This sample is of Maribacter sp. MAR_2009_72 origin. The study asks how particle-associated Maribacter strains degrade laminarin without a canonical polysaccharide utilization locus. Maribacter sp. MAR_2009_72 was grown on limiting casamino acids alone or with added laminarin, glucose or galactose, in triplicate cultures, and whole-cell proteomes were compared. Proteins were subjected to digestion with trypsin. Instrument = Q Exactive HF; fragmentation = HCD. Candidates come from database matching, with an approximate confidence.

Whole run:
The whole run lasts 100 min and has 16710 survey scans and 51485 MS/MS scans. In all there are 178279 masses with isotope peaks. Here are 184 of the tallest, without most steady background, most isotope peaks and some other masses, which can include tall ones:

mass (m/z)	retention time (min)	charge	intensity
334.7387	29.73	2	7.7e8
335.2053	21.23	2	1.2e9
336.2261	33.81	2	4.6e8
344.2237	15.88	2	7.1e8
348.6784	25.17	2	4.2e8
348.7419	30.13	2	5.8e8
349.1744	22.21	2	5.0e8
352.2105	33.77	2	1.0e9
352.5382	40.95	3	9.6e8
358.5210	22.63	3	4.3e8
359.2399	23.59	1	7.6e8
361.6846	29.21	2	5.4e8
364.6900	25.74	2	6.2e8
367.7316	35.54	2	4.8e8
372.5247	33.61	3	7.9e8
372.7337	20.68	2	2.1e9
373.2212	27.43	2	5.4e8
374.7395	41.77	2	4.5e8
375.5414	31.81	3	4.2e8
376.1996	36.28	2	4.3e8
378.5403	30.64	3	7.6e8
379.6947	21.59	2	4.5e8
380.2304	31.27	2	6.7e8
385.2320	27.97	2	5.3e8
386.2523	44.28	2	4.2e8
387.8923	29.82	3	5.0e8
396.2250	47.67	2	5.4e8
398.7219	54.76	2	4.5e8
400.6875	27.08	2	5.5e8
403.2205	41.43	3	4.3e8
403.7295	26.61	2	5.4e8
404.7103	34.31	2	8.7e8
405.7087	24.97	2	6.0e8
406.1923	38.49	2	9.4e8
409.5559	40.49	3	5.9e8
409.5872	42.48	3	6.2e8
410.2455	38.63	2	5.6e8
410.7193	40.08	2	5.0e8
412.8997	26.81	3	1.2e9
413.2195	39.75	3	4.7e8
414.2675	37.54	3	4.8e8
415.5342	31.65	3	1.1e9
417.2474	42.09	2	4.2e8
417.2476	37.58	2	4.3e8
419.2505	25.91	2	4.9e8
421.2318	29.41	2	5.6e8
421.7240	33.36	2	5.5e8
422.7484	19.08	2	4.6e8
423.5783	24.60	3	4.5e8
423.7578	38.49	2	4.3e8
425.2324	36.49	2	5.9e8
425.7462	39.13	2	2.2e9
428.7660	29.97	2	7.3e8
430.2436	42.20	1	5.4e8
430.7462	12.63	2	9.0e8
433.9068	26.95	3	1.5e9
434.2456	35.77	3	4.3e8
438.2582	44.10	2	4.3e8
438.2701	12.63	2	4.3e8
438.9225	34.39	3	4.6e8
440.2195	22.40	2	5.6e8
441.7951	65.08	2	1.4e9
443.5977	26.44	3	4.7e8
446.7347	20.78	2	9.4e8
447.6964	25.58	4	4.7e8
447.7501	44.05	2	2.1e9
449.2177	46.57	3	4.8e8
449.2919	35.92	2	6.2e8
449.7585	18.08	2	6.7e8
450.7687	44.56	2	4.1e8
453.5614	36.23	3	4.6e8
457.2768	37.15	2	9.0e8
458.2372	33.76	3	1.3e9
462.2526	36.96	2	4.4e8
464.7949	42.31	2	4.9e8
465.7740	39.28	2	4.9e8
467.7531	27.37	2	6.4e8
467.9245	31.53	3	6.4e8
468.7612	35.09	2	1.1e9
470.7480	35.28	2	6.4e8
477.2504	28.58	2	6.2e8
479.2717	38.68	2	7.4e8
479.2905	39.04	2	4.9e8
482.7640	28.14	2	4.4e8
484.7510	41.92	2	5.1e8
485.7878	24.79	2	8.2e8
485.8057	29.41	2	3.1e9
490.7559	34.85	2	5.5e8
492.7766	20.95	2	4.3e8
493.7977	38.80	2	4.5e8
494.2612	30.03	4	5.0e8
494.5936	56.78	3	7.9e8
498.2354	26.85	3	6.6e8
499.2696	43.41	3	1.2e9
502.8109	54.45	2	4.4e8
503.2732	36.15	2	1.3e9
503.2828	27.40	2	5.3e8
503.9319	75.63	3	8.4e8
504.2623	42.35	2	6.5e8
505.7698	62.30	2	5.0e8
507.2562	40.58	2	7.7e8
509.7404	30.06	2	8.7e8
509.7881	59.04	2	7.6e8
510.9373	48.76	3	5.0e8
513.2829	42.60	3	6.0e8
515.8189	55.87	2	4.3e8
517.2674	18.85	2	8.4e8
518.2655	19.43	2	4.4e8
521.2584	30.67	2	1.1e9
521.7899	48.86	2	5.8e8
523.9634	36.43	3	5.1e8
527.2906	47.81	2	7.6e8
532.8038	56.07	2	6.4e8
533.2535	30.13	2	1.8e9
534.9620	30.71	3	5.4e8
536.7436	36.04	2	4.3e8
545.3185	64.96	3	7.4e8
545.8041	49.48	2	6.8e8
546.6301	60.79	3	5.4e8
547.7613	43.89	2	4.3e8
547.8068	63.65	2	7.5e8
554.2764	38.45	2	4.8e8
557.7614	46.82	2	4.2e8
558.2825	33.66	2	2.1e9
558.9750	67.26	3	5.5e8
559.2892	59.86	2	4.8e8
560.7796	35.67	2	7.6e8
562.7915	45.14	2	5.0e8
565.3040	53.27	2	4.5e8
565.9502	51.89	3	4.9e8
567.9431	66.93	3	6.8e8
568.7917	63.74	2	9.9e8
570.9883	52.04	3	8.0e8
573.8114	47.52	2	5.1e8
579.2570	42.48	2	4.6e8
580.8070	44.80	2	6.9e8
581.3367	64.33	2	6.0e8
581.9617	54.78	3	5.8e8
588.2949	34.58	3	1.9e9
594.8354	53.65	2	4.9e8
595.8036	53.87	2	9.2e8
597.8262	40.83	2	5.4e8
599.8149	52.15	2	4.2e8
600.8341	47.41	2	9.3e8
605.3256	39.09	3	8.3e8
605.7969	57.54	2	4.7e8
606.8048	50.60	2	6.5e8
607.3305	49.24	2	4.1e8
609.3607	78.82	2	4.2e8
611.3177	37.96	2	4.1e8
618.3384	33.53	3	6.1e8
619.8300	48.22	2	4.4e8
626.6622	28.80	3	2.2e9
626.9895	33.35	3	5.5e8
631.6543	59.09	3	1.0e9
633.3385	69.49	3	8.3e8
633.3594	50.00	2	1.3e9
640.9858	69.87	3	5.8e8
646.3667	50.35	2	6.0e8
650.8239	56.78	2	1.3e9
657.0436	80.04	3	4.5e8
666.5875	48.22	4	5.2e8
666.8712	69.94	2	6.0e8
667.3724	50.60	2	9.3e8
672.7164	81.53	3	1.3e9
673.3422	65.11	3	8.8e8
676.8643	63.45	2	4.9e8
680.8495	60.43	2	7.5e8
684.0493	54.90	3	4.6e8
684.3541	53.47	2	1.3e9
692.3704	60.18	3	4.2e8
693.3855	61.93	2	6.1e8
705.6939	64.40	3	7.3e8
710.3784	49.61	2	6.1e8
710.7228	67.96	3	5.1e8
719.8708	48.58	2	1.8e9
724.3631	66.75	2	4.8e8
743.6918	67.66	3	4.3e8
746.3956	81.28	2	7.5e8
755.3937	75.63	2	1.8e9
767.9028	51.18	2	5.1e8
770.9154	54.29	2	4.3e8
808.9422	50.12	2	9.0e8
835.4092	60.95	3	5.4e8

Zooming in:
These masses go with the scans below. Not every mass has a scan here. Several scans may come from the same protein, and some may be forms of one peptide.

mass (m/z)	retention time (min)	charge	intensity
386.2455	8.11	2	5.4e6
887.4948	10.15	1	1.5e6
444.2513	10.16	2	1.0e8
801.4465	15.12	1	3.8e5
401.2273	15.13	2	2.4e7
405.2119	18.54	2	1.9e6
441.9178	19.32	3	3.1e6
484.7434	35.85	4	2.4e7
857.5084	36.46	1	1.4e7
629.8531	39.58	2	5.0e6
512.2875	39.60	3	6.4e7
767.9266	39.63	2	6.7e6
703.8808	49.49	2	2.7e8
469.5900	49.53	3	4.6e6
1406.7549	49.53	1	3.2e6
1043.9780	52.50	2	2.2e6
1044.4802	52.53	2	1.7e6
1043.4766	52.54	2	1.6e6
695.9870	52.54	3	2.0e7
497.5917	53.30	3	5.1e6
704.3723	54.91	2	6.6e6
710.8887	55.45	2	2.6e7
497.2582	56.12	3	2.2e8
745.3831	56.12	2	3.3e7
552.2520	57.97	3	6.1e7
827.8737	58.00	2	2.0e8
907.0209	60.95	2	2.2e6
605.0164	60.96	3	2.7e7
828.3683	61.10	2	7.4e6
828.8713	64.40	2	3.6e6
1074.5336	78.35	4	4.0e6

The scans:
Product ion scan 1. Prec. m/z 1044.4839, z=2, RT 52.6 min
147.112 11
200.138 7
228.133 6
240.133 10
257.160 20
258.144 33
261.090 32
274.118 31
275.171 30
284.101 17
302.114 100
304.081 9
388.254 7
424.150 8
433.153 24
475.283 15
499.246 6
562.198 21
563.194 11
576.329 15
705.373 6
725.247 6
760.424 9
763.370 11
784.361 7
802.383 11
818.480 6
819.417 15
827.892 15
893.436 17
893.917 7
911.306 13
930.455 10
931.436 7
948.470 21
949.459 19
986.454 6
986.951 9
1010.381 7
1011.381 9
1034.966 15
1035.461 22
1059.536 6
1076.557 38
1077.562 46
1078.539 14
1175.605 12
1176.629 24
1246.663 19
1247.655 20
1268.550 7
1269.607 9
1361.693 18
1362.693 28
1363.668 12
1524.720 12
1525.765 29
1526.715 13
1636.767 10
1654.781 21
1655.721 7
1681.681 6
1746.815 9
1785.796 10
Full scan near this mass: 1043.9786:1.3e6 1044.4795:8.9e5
Interpretation: DWMEYDAVKENETSIQK at M+2 0.99
Peak labels:
mz,ion
147.11,y_1
257.16,y_2-H2O
258.14,y_2-NH3
261.09,internal-ME
274.12,a_2
275.17,y_2
284.10,b_2-H2O
302.11,b_2
388.25,y_3
424.15,internal-MEY
433.15,b_3
475.28,y_4
562.20,b_4
576.33,y_5
705.37,y_6
725.25,b_5
802.38,y_7-NH3
819.42,y_7
911.31,b_7
930.46,y_8-H2O
931.44,y_8-NH3
948.47,y_8
1010.38,b_8
1011.38,b_8 13C
1034.97,p-NH3²⁺
1035.46,p-NH3²⁺ 13C
1059.54,y_9-NH3
1076.56,y_9
1077.56,y_9 13C
1175.61,y_10
1246.66,y_11
1361.69,y_12
1362.69,y_12 13C
1636.77,y_14-NH3
1681.68,b_14-NH3

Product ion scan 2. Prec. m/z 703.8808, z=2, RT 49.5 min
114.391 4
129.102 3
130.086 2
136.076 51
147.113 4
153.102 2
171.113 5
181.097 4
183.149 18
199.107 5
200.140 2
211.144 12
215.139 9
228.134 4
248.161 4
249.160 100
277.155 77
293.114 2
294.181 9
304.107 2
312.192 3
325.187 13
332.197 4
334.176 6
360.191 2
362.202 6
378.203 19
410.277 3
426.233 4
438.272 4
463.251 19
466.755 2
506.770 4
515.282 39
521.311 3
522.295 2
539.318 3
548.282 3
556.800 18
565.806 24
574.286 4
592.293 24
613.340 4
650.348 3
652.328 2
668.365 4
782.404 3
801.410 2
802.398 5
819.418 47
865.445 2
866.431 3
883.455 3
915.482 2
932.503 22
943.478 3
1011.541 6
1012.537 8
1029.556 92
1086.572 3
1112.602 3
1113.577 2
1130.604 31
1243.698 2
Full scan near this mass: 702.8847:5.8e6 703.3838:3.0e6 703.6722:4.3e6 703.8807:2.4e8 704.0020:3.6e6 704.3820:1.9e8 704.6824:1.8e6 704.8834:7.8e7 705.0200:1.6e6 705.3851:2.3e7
Interpretation: YLTPLNIETNTK 0.99
Peak labels:
mz,ion
129.10,y_1-H2O
130.09,y_1-NH3
136.08,Y immonium
147.11,y_1
171.11,internal-TP-CO
181.10,internal-TP-H2O
183.15,internal-PL-CO
199.11,internal-TP
200.14,internal-LN-CO
211.14,internal-PL
215.14,internal-LT
228.13,internal-LN
248.16,y_2
249.16,a_2
277.16,b_2
294.18,internal-LTP-H2O
312.19,internal-LTP
325.19,internal-PLN
360.19,b_3-H2O
362.20,y_3
378.20,b_3
426.23,internal-TPLN
438.27,internal-PLNI
463.25,y_4
466.76,y_8²⁺
506.77,y_9-NH3²⁺
515.28,y_9²⁺
556.80,y_10-H2O²⁺
565.81,y_10²⁺
574.29,y_5-H2O
592.29,y_5
613.34,y_11-H2O²⁺
668.37,internal-PLNIET
801.41,y_7-H2O
802.40,y_7-NH3
819.42,y_7
915.48,y_8-NH3
932.50,y_8
1011.54,y_9-H2O
1012.54,y_9-NH3
1029.56,y_9
1112.60,y_10-H2O
1113.58,y_10-NH3
1130.60,y_10
1243.70,y_11

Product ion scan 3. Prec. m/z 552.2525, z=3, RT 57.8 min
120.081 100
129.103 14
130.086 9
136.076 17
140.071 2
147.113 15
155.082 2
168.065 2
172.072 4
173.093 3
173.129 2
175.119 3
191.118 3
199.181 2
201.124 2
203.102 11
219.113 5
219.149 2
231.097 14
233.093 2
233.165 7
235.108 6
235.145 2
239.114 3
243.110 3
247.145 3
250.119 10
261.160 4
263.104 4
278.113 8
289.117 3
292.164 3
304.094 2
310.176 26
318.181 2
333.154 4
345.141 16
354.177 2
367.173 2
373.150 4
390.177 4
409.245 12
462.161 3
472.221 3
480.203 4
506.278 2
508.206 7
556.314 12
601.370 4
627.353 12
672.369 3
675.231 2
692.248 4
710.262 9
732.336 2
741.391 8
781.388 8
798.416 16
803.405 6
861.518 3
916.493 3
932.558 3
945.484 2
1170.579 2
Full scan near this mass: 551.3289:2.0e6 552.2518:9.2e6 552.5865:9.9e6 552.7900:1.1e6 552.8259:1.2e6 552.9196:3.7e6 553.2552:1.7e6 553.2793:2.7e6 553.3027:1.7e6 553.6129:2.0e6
Interpretation: TENYSDFGNAFVYK 0.99
Peak labels:
mz,ion
120.08,F immonium
129.10,y_1-H2O
130.09,y_1-NH3
136.08,Y immonium
147.11,y_1
172.07,internal-GN
191.12,internal-AF-CO
203.10,a_2
219.11,internal-AF
219.15,internal-FV-CO
231.10,b_2
235.11,internal-DF-CO
243.11,internal-GNA
247.15,internal-FV
250.12,internal-NY-CO
263.10,internal-DF
278.11,internal-NY
292.16,y_2-H2O
310.18,y_2
318.18,internal-AFV
333.15,internal-NAF
345.14,b_3
390.18,internal-FGNA
409.25,y_3
508.21,b_4
556.31,y_4
627.35,y_5
692.25,b_6-H2O
710.26,b_6
741.39,y_6
781.39,y_7-NH3
798.42,y_7
945.48,y_8

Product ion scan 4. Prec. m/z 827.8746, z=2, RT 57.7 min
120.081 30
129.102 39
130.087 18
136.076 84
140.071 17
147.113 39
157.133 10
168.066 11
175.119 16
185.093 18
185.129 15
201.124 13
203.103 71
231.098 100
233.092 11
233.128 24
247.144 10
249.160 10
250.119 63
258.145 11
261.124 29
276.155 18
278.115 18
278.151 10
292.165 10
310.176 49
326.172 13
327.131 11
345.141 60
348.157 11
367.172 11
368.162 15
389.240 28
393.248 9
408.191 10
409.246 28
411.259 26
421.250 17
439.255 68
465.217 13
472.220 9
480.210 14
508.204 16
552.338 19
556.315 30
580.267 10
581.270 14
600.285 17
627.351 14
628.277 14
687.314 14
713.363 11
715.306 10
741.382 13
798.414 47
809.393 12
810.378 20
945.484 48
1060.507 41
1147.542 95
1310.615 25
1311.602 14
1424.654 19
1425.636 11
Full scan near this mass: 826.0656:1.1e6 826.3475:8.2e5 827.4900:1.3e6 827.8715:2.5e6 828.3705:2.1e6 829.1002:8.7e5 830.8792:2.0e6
Same neutral mass as scan 3, in a different charge state and at about the same time. Shared peaks include that scan's b_4, y_1, y_2, y_3, y_4, y_5, y_7 and y_8.
Interpretation: TENYSDFGNAFVYK 0.99
Peak labels:
mz,ion
120.08,F immonium
129.10,y_1-H2O
130.09,y_1-NH3
136.08,Y immonium
147.11,y_1
203.10,a_2
231.10,b_2
247.14,internal-FV
250.12,internal-NY-CO
278.12,internal-NY
292.17,y_2-H2O
310.18,y_2
327.13,b_3-H2O
345.14,b_3
409.25,y_3
480.21,a_4
508.20,b_4
556.32,y_4
627.35,y_5
798.41,y_7
945.48,y_8
1060.51,y_9
1147.54,y_10
1310.62,y_11
1424.65,y_12

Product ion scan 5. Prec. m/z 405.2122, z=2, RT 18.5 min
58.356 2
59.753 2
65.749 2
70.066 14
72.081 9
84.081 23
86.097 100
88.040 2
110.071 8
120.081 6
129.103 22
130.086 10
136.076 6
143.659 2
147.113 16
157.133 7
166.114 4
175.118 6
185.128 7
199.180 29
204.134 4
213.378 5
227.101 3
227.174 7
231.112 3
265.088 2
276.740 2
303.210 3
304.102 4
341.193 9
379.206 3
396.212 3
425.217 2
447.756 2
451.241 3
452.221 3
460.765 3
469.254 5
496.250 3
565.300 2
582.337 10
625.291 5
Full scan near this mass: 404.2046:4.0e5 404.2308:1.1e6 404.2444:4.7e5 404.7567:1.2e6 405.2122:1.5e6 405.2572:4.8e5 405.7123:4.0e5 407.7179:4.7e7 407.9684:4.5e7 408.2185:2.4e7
Interpretation: IAEAYSR 0.55 / something else 0.45
Peak labels:
mz,ion
86.10,L/I immonium
136.08,Y immonium
157.13,a_2
175.12,y_1
185.13,b_2
425.22,y_3
496.25,y_4
625.29,y_5

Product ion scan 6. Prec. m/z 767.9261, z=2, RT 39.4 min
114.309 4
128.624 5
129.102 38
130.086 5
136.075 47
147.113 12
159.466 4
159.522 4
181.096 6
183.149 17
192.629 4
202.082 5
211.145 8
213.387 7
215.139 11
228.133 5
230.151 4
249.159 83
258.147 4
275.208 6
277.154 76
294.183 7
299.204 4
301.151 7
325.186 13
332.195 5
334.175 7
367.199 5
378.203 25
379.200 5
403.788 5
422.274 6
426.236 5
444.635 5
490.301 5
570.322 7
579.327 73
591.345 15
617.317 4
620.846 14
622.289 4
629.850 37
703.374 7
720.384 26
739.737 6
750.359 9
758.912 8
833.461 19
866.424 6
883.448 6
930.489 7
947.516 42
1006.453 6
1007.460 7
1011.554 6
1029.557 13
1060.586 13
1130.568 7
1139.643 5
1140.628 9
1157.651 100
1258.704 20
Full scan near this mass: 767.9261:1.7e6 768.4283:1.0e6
Against scan 2, this peptide measures about 128.09 Da heavier. Recurring here: scan 2's b_2, b_3 and y_1. Moved by the same mass: scan 2's y_3 to 490.30 (y_4 here), y_4 to 591.35 (y_5 here), y_5 to 720.38 (y_6 here), y_7 to 947.52 (y_8 here), y_8 to 1060.59 (y_9 here).
Interpretation: YLTPLNIETNTKK 0.99
Peak labels:
mz,ion
129.10,y_1-H2O
130.09,y_1-NH3
136.08,Y immonium
147.11,y_1
183.15,internal-PL-CO
211.15,internal-PL
215.14,internal-LT
228.13,internal-LN
230.15,internal-TK
249.16,a_2
275.21,y_2
277.15,b_2
325.19,internal-PLN
378.20,b_3
426.24,internal-TPLN
490.30,y_4
570.32,b_5-H2O
579.33,y_10²⁺
591.35,y_5
620.85,y_11-H2O²⁺
629.85,y_11²⁺
703.37,y_6-NH3
720.38,y_6
758.91,p-H2O²⁺
833.46,y_7
930.49,y_8-NH3
947.52,y_8
1060.59,y_9
1139.64,y_10-H2O
1140.63,y_10-NH3
1157.65,y_10
1258.70,y_11

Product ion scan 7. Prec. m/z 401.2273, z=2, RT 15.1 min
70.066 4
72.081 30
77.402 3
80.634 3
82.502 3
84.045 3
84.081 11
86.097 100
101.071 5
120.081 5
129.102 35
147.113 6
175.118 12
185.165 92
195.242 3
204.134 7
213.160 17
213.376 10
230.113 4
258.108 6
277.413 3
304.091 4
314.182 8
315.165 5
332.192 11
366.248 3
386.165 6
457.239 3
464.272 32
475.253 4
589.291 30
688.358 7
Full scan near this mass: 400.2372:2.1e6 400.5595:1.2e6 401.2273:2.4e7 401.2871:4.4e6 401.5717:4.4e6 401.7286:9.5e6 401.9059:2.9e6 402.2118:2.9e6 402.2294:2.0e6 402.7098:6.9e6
Interpretation: LVNE(me)QGK 0.90
Peak labels:
mz,ion
72.08,V immonium
84.05,Q-NH3 immonium
84.08,K-NH3 immonium
86.10,L/I immonium
101.07,Q immonium
129.10,y_1-H2O
147.11,y_1
185.17,a_2
204.13,y_2
213.16,b_2
230.11,internal-NE(me)-CO
258.11,internal-NE(me)
314.18,y_3-H2O
315.17,y_3-NH3
332.19,y_3
386.17,internal-NE(me)Q
457.24,y_4-H2O
475.25,y_4
589.29,y_5
688.36,y_6

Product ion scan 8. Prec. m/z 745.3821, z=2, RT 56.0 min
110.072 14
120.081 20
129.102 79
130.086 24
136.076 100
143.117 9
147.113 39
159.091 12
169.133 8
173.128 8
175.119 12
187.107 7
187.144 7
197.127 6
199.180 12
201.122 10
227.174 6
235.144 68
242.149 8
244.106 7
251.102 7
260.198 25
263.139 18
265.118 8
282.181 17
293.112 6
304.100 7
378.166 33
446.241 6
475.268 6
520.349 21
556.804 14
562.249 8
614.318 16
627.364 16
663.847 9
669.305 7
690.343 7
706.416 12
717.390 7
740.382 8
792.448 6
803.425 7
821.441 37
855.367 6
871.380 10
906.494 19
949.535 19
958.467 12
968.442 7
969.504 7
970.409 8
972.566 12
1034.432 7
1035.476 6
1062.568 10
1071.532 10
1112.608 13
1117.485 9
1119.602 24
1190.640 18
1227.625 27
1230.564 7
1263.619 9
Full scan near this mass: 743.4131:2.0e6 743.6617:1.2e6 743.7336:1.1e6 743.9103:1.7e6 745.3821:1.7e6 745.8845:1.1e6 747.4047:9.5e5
Interpretation: YVDYKDADFLLK 0.99
Peak labels:
mz,ion
120.08,F immonium
129.10,y_1-H2O
130.09,y_1-NH3
136.08,Y immonium
147.11,y_1
199.18,internal-LL-CO
227.17,internal-LL
235.14,a_2
260.20,y_2
263.14,b_2
378.17,b_3
475.27,y_8²⁺
520.35,y_4
556.80,y_9²⁺
614.32,y_10²⁺
663.85,y_11²⁺
706.42,y_6
803.43,y_7-H2O
821.44,y_7
949.54,y_8
970.41,b_8
1112.61,y_9
1117.49,b_9
1227.63,y_10
1230.56,b_10

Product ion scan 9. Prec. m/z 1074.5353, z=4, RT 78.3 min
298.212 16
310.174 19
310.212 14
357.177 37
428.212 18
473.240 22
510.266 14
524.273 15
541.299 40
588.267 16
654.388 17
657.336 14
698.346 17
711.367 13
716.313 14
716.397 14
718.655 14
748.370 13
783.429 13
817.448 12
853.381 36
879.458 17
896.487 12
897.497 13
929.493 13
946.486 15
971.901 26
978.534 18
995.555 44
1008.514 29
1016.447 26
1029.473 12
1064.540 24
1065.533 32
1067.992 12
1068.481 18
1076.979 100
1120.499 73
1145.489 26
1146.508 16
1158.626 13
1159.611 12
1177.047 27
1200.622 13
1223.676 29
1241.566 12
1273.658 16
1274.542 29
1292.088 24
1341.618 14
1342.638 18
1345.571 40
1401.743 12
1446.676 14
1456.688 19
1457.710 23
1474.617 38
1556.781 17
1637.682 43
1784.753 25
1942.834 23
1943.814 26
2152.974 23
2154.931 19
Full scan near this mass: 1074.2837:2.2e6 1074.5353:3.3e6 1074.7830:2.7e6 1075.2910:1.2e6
Interpretation: AIINELQNVYDKPIVTEISPLGTFYEAEEYHQDYYK at M+2 0.99
Peak labels:
mz,ion
298.21,b_3
310.17,y_2
310.21,internal-PIV
357.18,internal-INE
473.24,y_3
524.27,b_5-NH3
541.30,b_5
588.27,y_4
654.39,b_6
716.31,y_5
853.38,y_6
879.46,b_8-NH3
896.49,b_8
897.50,b_16-H2O²⁺
971.90,y_15²⁺
978.53,b_9-NH3
995.56,b_9
1016.45,y_7
1067.99,y_17-H2O²⁺
1068.48,y_17-NH3²⁺
1076.98,y_17²⁺
1120.50,y_18²⁺
1145.49,y_8
1158.63,b_10
1177.05,y_19²⁺
1241.57,y_20²⁺
1273.66,b_11
1274.54,y_9
1292.09,y_21²⁺
1341.62,y_22²⁺
1345.57,y_10
1401.74,b_12
1446.68,y_24²⁺
1474.62,y_11
1637.68,y_12
1784.75,y_13
1942.83,y_15
2152.97,y_17

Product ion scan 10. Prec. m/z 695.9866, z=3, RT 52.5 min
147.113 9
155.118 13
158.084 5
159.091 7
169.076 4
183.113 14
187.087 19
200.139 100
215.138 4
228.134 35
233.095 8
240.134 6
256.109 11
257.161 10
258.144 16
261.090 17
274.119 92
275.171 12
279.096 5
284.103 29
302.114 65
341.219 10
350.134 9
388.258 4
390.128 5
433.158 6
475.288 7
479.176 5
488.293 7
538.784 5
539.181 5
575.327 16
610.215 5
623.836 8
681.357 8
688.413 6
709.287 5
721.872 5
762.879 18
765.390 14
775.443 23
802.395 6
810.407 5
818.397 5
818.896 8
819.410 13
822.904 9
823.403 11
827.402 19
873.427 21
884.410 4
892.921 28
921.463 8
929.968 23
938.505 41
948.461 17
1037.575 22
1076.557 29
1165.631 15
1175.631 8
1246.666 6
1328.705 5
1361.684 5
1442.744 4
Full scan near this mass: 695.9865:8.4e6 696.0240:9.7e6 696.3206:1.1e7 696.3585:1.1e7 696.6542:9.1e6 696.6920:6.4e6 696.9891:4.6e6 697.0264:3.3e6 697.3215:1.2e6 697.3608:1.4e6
Interpretation: DWMEYDAVKENETSIQK 0.99
Peak labels:
mz,ion
147.11,y_1
159.09,W immonium
233.10,internal-ME-CO
257.16,y_2-H2O
258.14,y_2-NH3
261.09,internal-ME
274.12,a_2
275.17,y_2
279.10,internal-YD
284.10,b_2-H2O
302.11,b_2
350.13,internal-YDA
388.26,y_3
433.16,b_3
475.29,y_4
479.18,internal-EYDA
538.78,y_9²⁺
539.18,internal-MEYD
623.84,y_11²⁺
681.36,y_12²⁺
762.88,y_13²⁺
802.40,y_7-NH3
818.40,y_14-H2O²⁺
818.90,y_14-NH3²⁺
827.40,y_14²⁺
884.41,y_15-NH3²⁺
892.92,y_15²⁺
948.46,y_8
1076.56,y_9
1175.63,y_10
1246.67,y_11
1361.68,y_12
Probably co-isolated: NILTDSGGYQVYSLSANRK, charge 3, m/z 696.02; its peaks: b_2 228.13, b_3 341.22, y_4 488.29, y_5 575.33, y_6 688.41, y_7 775.44, y_8 938.51, y_9 1037.58, y_10 1165.63, y_13 1442.74

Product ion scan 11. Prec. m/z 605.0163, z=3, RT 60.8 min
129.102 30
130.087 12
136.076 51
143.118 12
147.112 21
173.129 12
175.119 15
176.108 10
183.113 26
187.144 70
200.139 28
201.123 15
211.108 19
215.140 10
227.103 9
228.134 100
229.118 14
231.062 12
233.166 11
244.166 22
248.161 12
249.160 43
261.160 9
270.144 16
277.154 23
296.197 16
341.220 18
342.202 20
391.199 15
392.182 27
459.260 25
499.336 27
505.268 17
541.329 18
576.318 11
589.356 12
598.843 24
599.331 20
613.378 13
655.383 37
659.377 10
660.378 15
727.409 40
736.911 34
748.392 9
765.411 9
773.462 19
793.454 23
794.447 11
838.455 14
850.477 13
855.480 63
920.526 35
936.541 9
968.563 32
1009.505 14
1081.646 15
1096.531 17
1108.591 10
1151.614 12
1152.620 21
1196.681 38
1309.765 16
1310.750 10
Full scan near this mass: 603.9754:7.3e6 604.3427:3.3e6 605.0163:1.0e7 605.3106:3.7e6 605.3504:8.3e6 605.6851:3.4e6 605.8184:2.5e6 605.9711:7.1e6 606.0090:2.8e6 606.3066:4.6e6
Interpretation: INLYIDLIQNNPVRK 0.99
Peak labels:
mz,ion
129.10,y_1-H2O
130.09,y_1-NH3
136.08,Y immonium
147.11,y_1
200.14,a_2
201.12,internal-ID-CO
211.11,b_2-NH3
228.13,b_2
229.12,internal-ID
249.16,internal-LY-CO
277.15,internal-LY
341.22,b_3
342.20,internal-IDL
391.20,internal-NLY
392.18,internal-YID
499.34,y_4
505.27,internal-LYID
541.33,y_9²⁺
598.84,y_10²⁺
613.38,y_5
655.38,y_11²⁺
736.91,y_12²⁺
793.45,y_13²⁺
838.46,y_7-NH3
850.48,y_14²⁺
855.48,y_7
968.56,y_8
1081.65,y_9
1196.68,y_10
1309.77,y_11

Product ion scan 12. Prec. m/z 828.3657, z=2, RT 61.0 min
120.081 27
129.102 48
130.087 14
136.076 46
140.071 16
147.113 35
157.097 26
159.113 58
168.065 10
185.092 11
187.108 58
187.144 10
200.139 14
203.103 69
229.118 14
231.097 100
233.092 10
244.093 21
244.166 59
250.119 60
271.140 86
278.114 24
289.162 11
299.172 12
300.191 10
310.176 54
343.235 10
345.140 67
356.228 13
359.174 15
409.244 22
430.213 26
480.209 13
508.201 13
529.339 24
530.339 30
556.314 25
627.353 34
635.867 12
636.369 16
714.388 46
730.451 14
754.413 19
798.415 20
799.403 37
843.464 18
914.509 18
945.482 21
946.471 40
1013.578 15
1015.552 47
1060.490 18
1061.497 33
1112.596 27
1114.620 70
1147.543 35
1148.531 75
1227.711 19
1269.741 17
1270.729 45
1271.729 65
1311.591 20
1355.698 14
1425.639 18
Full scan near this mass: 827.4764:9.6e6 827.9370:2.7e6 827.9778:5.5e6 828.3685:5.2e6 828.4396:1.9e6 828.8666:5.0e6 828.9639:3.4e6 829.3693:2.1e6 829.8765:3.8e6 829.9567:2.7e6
Against scan 3, the neutral mass is about 0.98 Da heavier. The peaks in common include that scan's b_2, b_3, b_4, y_1, y_2, y_3, y_4 and y_5. Shifted by that mass: scan 3's y_7 to 799.40, y_8 to 946.47.
Interpretation: TENYSDFGN(deam)AFVYK 0.95
Peak labels:
mz,ion
120.08,F immonium
129.10,y_1-H2O
130.09,y_1-NH3
136.08,Y immonium
147.11,y_1
203.10,a_2
231.10,b_2
244.09,internal-GN(deam)A
310.18,y_2
345.14,b_3
409.24,y_3
480.21,a_4
508.20,b_4
556.31,y_4
627.35,y_5
799.40,y_7
946.47,y_8
1061.50,y_9
1148.53,y_10
1311.59,y_11
1425.64,y_12

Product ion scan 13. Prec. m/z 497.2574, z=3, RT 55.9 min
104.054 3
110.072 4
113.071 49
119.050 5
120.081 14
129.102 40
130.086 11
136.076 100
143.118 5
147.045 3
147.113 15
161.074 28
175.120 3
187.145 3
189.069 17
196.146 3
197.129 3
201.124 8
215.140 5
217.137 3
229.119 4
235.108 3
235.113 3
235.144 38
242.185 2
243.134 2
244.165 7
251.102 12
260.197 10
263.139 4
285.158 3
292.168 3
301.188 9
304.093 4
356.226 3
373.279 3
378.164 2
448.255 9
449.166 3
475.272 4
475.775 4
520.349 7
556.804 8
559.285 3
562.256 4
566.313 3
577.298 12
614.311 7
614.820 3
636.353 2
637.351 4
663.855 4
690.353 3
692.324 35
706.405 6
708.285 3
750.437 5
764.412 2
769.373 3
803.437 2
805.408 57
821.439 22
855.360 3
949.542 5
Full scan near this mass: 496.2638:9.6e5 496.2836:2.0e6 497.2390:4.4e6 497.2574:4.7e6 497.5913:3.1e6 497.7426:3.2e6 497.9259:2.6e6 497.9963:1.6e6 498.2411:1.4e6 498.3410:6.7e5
Same neutral mass as scan 8, at another charge and at about the same time. The peaks in common include that scan's y_4, y_6, y_7, y_8, y_8²⁺, y_9²⁺, y_10²⁺ and y_11²⁺.
Interpretation: YVDYKDADFLLK 0.99
Peak labels:
mz,ion
120.08,F immonium
129.10,y_1-H2O
130.09,y_1-NH3
136.08,Y immonium
147.11,y_1
187.15,y_3²⁺
235.14,a_2
242.19,y_2-H2O
260.20,y_2
263.14,b_2
292.17,internal-YK
373.28,y_3
378.16,b_3
449.17,internal-DADF
475.27,y_8²⁺
475.78,y_8²⁺ 13C
520.35,y_4
556.80,y_9²⁺
614.31,y_10²⁺
663.86,y_11²⁺
706.41,y_6
803.44,y_7-H2O
821.44,y_7
949.54,y_8
Probably co-isolated: GMLDEFGPK, charge 2, m/z 497.24; its peaks: b_2 189.07, y_2 244.17, y_3 301.19, y_4 448.26, y_5 577.30, y_6 692.32, y_7 805.41

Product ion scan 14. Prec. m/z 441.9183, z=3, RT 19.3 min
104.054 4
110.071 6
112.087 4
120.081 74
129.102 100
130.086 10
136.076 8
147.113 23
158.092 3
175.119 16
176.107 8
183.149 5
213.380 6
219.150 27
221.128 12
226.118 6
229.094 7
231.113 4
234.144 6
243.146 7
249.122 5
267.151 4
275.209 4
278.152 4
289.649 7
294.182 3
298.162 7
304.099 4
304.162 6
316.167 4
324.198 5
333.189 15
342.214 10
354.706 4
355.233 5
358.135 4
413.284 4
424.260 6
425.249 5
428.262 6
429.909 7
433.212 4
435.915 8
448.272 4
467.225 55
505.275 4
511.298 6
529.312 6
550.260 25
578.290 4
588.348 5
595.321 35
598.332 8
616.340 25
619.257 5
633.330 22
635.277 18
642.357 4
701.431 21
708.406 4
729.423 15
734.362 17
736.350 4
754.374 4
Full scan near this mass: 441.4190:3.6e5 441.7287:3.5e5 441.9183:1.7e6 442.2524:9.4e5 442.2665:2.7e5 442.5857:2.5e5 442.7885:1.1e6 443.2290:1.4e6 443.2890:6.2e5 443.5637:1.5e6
Interpretation: RLTGTSLKYQ(deam)R 0.99
Peak labels:
mz,ion
112.09,R-NH3 immonium
136.08,Y immonium
158.09,y_1-NH3
175.12,y_1
289.65,y_4-NH3²⁺
298.16,y_4²⁺
304.16,y_2
354.71,y_5²⁺
428.26,b_4
435.92,p-H2O³⁺
467.23,y_3
511.30,b_5-H2O
529.31,b_5
578.29,y_4-NH3
588.35,a_6
595.32,y_4
598.33,b_6-H2O
616.34,b_6
701.43,a_7
708.41,y_5
729.42,b_7

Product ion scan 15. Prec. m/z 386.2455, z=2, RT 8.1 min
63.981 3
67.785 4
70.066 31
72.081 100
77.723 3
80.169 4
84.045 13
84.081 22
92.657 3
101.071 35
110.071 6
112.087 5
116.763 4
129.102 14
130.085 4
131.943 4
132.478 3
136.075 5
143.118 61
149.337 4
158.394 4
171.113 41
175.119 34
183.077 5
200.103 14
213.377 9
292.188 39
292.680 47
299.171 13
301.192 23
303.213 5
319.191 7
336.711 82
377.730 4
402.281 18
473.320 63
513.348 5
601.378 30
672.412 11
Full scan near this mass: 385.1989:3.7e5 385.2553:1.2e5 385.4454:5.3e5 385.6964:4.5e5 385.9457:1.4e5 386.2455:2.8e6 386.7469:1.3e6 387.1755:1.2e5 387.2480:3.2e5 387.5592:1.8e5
Interpretation: VAQAVKR 0.99
Peak labels:
mz,ion
72.08,V immonium
84.05,Q-NH3 immonium
84.08,K-NH3 immonium
101.07,Q immonium
112.09,R-NH3 immonium
143.12,a_2
171.11,b_2
175.12,y_1
200.10,internal-AQ
292.68,y_5-NH3²⁺
299.17,b_3
301.19,y_5²⁺
303.21,y_2
336.71,y_6²⁺
377.73,p-NH3²⁺
402.28,y_3
473.32,y_4
601.38,y_5
672.41,y_6

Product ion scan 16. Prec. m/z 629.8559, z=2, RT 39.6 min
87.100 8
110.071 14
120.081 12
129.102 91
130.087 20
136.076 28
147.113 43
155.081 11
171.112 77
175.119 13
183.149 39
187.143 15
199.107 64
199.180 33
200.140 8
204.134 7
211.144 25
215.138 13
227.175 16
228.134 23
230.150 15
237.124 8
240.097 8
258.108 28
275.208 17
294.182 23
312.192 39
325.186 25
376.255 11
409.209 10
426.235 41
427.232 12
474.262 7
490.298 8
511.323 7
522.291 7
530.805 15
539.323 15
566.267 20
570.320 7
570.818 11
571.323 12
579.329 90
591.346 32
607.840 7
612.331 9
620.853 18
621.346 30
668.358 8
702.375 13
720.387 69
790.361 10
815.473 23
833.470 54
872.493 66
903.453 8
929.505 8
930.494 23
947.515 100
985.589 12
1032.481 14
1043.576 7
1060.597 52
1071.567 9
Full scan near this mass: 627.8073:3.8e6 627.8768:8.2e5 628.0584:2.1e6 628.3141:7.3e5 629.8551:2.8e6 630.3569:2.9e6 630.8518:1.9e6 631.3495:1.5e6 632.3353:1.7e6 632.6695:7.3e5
Relative to scan 6, the neutral mass is about 276.14 Da lighter. Recurring here: that scan's y_2, y_4, y_5, y_6, y_7, y_8, y_9 and y_10²⁺.
Interpretation: TPLNIETNTKK 0.99
Peak labels:
mz,ion
129.10,y_1-H2O
130.09,y_1-NH3
147.11,y_1
171.11,a_2
183.15,internal-PL-CO
199.11,b_2
200.14,internal-LN-CO
211.14,internal-PL
228.13,internal-LN
230.15,internal-TK
275.21,y_2
294.18,b_3-H2O
312.19,b_3
325.19,internal-PLN
376.26,y_3
409.21,b_4-NH3
426.24,b_4
474.26,y_8²⁺
490.30,y_4
511.32,a_5
522.29,b_5-NH3
530.81,y_9²⁺
539.32,b_5
570.32,y_10-H2O²⁺
570.82,y_10-NH3²⁺
571.32,y_10-NH3²⁺ 13C
579.33,y_10²⁺
591.35,y_5
620.85,p-H2O²⁺
621.35,p-NH3²⁺
668.36,b_6
702.38,y_6-H2O
720.39,y_6
833.47,y_7
929.51,y_8-H2O
930.49,y_8-NH3
947.52,y_8
1043.58,y_9-NH3
1060.60,y_9

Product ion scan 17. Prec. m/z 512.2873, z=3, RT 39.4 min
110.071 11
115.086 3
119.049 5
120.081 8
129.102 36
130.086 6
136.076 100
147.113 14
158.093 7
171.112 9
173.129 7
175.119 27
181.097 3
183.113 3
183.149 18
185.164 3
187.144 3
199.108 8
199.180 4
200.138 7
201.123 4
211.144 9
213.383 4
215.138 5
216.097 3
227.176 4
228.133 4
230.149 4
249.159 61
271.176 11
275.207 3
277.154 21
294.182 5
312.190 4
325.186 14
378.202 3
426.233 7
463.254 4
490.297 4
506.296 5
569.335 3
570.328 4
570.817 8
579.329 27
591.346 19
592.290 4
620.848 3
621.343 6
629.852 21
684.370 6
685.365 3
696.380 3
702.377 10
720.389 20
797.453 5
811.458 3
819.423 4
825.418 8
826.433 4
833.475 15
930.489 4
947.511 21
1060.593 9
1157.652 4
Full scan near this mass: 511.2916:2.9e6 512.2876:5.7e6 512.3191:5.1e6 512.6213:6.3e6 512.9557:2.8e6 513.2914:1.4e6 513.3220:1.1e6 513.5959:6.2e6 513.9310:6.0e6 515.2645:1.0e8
The same neutral mass as scan 6, in a different charge state and at about the same time. Recurring here: that scan's y_5, y_6, y_7, y_8, y_9, y_10, y_10²⁺ and y_11²⁺.
Interpretation: YLTPLNIETNTKK 0.99
Peak labels:
mz,ion
129.10,y_1-H2O
130.09,y_1-NH3
136.08,Y immonium
147.11,y_1
171.11,internal-TP-CO
181.10,internal-TP-H2O
183.15,internal-PL-CO
187.14,internal-LT-CO
199.11,internal-TP
200.14,internal-LN-CO
211.14,internal-PL
215.14,internal-LT
216.10,internal-TN
228.13,internal-LN
230.15,internal-TK
249.16,a_2
275.21,y_2
277.15,b_2
294.18,internal-LTP-H2O
312.19,internal-LTP
325.19,internal-PLN
378.20,b_3
426.23,internal-TPLN
490.30,y_4
570.33,b_5-H2O
570.82,y_10-NH3²⁺
579.33,y_10²⁺
591.35,y_5
620.85,y_11-H2O²⁺
621.34,y_11-NH3²⁺
629.85,y_11²⁺
684.37,b_6-H2O
702.38,b_6
720.39,y_6
797.45,b_7-H2O
833.48,y_7
930.49,y_8-NH3
947.51,y_8
1060.59,y_9
1157.65,y_10

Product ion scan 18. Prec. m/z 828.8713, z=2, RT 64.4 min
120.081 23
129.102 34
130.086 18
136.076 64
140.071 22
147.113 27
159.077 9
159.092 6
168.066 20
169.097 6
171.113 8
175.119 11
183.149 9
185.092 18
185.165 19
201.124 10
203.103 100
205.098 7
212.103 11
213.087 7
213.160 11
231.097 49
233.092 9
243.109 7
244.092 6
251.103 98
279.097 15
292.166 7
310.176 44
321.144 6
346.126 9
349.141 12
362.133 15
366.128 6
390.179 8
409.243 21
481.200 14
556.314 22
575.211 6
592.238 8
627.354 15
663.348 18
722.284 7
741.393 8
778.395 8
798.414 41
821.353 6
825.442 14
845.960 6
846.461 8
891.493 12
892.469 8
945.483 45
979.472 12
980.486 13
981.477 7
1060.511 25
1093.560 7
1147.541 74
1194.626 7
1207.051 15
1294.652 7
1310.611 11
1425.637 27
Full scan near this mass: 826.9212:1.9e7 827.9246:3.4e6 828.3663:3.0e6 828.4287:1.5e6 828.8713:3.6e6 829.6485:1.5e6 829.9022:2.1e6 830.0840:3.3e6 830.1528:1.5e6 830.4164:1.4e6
Interpretation: TEN(deam)YSDFGNAFVYK at M+1 0.90
Peak labels:
mz,ion
120.08,F immonium
129.10,y_1-H2O
130.09,y_1-NH3
136.08,Y immonium
147.11,y_1
203.10,a_2
205.10,internal-FG
213.09,b_2-H2O
231.10,b_2
233.09,internal-YS-H2O
243.11,internal-GNA
251.10,internal-YS
279.10,internal-N(deam)Y
292.17,y_2-H2O
310.18,y_2
346.13,b_3
366.13,internal-N(deam)YS
390.18,internal-FGNA
409.24,y_3
556.31,y_4
627.35,y_5
741.39,y_6
798.41,y_7
945.48,y_8
1060.51,y_9
1147.54,y_10
1310.61,y_11
1425.64,y_12

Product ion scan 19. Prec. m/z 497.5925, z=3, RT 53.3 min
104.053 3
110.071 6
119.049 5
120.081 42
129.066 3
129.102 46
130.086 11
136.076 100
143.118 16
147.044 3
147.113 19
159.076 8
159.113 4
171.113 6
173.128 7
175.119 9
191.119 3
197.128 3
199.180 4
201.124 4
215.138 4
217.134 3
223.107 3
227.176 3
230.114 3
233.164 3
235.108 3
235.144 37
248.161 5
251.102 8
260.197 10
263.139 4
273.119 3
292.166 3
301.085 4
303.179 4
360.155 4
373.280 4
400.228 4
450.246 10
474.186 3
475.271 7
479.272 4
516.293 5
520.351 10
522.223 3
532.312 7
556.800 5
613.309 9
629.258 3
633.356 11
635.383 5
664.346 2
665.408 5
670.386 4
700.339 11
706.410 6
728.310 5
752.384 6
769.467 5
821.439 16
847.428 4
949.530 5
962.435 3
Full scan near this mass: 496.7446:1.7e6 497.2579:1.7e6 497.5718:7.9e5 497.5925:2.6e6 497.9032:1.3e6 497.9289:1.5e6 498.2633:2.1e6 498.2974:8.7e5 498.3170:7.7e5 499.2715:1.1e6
Interpretation: YVDYKDADFLLK at M+1 0.99
Peak labels:
mz,ion
120.08,F immonium
129.10,y_1-H2O
130.09,y_1-NH3
136.08,Y immonium
147.11,y_1
199.18,internal-LL-CO
227.18,internal-LL
235.14,a_2
260.20,y_2
263.14,b_2
292.17,internal-YK
360.16,b_3-H2O
373.28,y_3
475.27,y_8²⁺
520.35,y_4
556.80,y_9²⁺
635.38,y_5
706.41,y_6
821.44,y_7
949.53,y_8

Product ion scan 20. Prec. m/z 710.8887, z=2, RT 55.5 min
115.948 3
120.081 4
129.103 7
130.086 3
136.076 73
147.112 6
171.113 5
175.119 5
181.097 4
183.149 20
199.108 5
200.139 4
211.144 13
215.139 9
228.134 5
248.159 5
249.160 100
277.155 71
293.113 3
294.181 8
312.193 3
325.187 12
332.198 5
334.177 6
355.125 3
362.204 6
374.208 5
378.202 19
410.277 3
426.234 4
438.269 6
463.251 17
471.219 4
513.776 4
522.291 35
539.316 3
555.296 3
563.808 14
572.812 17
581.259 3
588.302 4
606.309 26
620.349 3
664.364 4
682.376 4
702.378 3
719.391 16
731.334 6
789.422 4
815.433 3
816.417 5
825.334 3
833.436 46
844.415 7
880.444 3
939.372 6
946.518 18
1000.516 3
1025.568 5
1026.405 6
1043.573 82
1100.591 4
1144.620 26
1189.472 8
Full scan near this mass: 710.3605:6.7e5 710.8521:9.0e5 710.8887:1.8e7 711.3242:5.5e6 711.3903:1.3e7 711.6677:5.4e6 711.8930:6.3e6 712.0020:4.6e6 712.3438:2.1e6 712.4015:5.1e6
Compared with scan 2, this peptide measures about 14.02 Da heavier. Recurring here: that scan's b_2, b_3, y_1, y_2, y_3 and y_4. Shifted by that mass, divided by the ion's charge: scan 2's y_5 to 606.31, y_7 to 833.44, y_8 to 946.52, y_9 to 1043.57, y_9²⁺ to 522.29.
Interpretation: YLTPLNIE(me)TNTK 0.90
Peak labels:
mz,ion
129.10,y_1-H2O
130.09,y_1-NH3
136.08,Y immonium
147.11,y_1
171.11,internal-TP-CO
181.10,internal-TP-H2O
183.15,internal-PL-CO
199.11,internal-TP
200.14,internal-LN-CO
211.14,internal-PL
215.14,internal-LT
228.13,internal-LN
248.16,y_2
249.16,a_2
277.16,b_2
294.18,internal-LTP-H2O
312.19,internal-LTP
325.19,internal-PLN
362.20,y_3
378.20,b_3
426.23,internal-TPLN
438.27,internal-PLNI
463.25,y_4
513.78,y_9-NH3²⁺
522.29,y_9²⁺
563.81,y_10-H2O²⁺
572.81,y_10²⁺
588.30,y_5-H2O
606.31,y_5
620.35,y_11-H2O²⁺
682.38,internal-PLNIE(me)T
702.38,b_6
719.39,y_6
815.43,y_7-H2O
816.42,y_7-NH3
833.44,y_7
946.52,y_8
1025.57,y_9-H2O
1043.57,y_9
1144.62,y_10

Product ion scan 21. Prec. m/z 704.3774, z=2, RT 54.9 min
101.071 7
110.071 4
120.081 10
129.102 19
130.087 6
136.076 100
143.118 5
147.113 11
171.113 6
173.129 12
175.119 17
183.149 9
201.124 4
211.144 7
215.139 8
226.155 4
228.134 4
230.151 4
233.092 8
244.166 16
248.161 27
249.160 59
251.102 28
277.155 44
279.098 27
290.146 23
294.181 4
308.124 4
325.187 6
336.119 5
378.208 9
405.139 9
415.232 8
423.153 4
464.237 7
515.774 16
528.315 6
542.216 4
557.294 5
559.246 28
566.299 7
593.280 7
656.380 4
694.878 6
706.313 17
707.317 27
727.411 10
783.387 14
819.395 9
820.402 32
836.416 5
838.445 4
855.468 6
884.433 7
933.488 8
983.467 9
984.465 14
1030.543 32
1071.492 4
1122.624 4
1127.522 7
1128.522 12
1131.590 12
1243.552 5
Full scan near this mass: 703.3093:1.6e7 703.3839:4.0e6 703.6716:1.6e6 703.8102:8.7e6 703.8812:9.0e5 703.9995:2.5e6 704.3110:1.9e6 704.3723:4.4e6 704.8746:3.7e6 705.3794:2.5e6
Relative to scan 2, this peptide measures about 0.99 Da heavier. Recurring here: scan 2's b_2, y_1 and y_2. Shifted by that mass: scan 2's y_4 to 464.24, y_5 to 593.28, y_7 to 820.40, y_8 to 933.49, y_9 to 1030.54.
Interpretation: YLTPLNIETN(deam)TK 0.98
Peak labels:
mz,ion
129.10,y_1-H2O
130.09,y_1-NH3
136.08,Y immonium
147.11,y_1
183.15,internal-PL-CO
211.14,internal-PL
215.14,internal-LT
228.13,internal-LN
230.15,y_2-H2O
248.16,y_2
249.16,a_2
277.16,b_2
325.19,internal-PLN
464.24,y_4
515.77,y_9²⁺
557.29,y_10-H2O²⁺
566.30,y_10²⁺
593.28,y_5
820.40,y_7
933.49,y_8
1030.54,y_9
1131.59,y_10

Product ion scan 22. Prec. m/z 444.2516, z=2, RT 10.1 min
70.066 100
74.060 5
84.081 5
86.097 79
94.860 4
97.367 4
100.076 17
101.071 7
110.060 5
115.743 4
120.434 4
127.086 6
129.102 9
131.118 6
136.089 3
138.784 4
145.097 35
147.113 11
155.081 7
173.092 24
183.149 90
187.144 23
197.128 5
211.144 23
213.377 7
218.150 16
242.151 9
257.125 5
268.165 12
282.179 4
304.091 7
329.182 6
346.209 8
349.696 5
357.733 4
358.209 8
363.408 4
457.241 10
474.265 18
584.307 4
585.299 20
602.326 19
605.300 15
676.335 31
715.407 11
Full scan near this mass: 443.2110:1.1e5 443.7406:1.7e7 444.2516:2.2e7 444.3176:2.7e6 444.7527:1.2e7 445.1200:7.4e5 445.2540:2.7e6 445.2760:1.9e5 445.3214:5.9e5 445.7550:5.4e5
Interpretation: ATLQQQAK 0.99
Peak labels:
mz,ion
74.06,T immonium
84.08,K-NH3 immonium
86.10,L/I immonium
101.07,Q immonium
129.10,y_1-H2O
145.10,a_2
147.11,y_1
155.08,b_2-H2O
173.09,b_2
218.15,y_2
242.15,internal-LQ
257.13,internal-QQ
268.17,b_3-H2O
329.18,y_3-NH3
346.21,y_3
349.70,y_6-NH3²⁺
358.21,y_6²⁺
457.24,y_4-NH3
474.27,y_4
585.30,y_5-NH3
602.33,y_5
715.41,y_6

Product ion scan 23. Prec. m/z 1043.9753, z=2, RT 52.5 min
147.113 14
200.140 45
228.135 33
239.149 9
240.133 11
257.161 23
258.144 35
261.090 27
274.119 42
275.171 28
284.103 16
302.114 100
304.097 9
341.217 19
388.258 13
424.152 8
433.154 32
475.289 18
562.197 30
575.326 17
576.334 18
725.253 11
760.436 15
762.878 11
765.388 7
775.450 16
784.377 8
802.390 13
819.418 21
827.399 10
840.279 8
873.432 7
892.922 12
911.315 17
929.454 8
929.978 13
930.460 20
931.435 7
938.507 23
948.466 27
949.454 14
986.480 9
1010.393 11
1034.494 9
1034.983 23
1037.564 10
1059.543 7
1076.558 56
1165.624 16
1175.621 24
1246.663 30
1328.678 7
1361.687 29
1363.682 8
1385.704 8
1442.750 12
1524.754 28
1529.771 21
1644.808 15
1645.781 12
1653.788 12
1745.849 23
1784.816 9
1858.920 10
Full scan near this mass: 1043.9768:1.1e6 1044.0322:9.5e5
Interpretation: DWMEYDAVKENETSIQK at M+1 0.99
Peak labels:
mz,ion
147.11,y_1
257.16,y_2-H2O
258.14,y_2-NH3
261.09,internal-ME
274.12,a_2
275.17,y_2
284.10,b_2-H2O
302.11,b_2
388.26,y_3
424.15,internal-MEY
433.15,b_3
475.29,y_4
562.20,b_4
576.33,y_5
725.25,b_5
762.88,y_13²⁺
802.39,y_7-NH3
819.42,y_7
827.40,y_14²⁺
840.28,b_6
892.92,y_15²⁺
911.32,b_7
930.46,y_8-H2O
931.44,y_8-NH3
948.47,y_8
1010.39,b_8
1059.54,y_9-NH3
1076.56,y_9
1175.62,y_10
1246.66,y_11
1361.69,y_12
1524.75,y_13
1653.79,y_14
1784.82,y_15

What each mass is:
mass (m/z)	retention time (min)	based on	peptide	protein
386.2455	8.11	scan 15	VAQAVKR	rpsR
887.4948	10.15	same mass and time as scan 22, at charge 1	ATLQQQAK	rpsR
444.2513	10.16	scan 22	ATLQQQAK	rpsR
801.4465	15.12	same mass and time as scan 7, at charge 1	LVNE(me)QGK	rpsR
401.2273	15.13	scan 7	LVNE(me)QGK	rpsR
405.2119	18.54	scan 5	IAEAYSR (uncertain)	-
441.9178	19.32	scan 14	RLTGTSLKYQ(deam)R	rpsR
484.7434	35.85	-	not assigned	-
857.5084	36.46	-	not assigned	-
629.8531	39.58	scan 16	TPLNIETNTKK	rpsR
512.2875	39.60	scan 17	YLTPLNIETNTKK	rpsR
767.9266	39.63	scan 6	YLTPLNIETNTKK	rpsR
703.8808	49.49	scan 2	YLTPLNIETNTK	rpsR
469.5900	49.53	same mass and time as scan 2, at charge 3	YLTPLNIETNTK	rpsR
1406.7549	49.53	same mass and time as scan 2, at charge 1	YLTPLNIETNTK	rpsR
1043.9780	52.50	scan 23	DWMEYDAVKENETSIQK at M+1	-
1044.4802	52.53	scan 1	DWMEYDAVKENETSIQK at M+2	-
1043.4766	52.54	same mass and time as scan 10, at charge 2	DWMEYDAVKENETSIQK	-
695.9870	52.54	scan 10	DWMEYDAVKENETSIQK	-
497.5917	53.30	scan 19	YVDYKDADFLLK at M+1	rpsR
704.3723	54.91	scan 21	YLTPLNIETN(deam)TK	rpsR
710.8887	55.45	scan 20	YLTPLNIE(me)TNTK	rpsR
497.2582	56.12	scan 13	YVDYKDADFLLK	rpsR
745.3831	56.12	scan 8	YVDYKDADFLLK	rpsR
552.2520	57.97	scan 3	TENYSDFGNAFVYK	-
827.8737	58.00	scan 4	TENYSDFGNAFVYK	-
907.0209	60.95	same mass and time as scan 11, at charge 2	INLYIDLIQNNPVRK	-
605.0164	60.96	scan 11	INLYIDLIQNNPVRK	-
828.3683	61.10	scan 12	TENYSDFGN(deam)AFVYK	-
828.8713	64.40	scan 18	TEN(deam)YSDFGNAFVYK at M+1	-
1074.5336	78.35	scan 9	AIINELQNVYDKPIVTEISPLGTFYEAEEYHQDYYK at M+2	-

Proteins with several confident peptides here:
- Scans 2, 6, 7, 8, 13, 14, 15, 16, 17, 19, 20, 21 and 22: 8 peptides of Small ribosomal subunit protein bS18 (rpsR, A0A1H4T8P2, Maribacter dokdonensis). These scans cover residues 2-9, 18-30, 42-60, 65-75 and 77-83 of its 98 residues.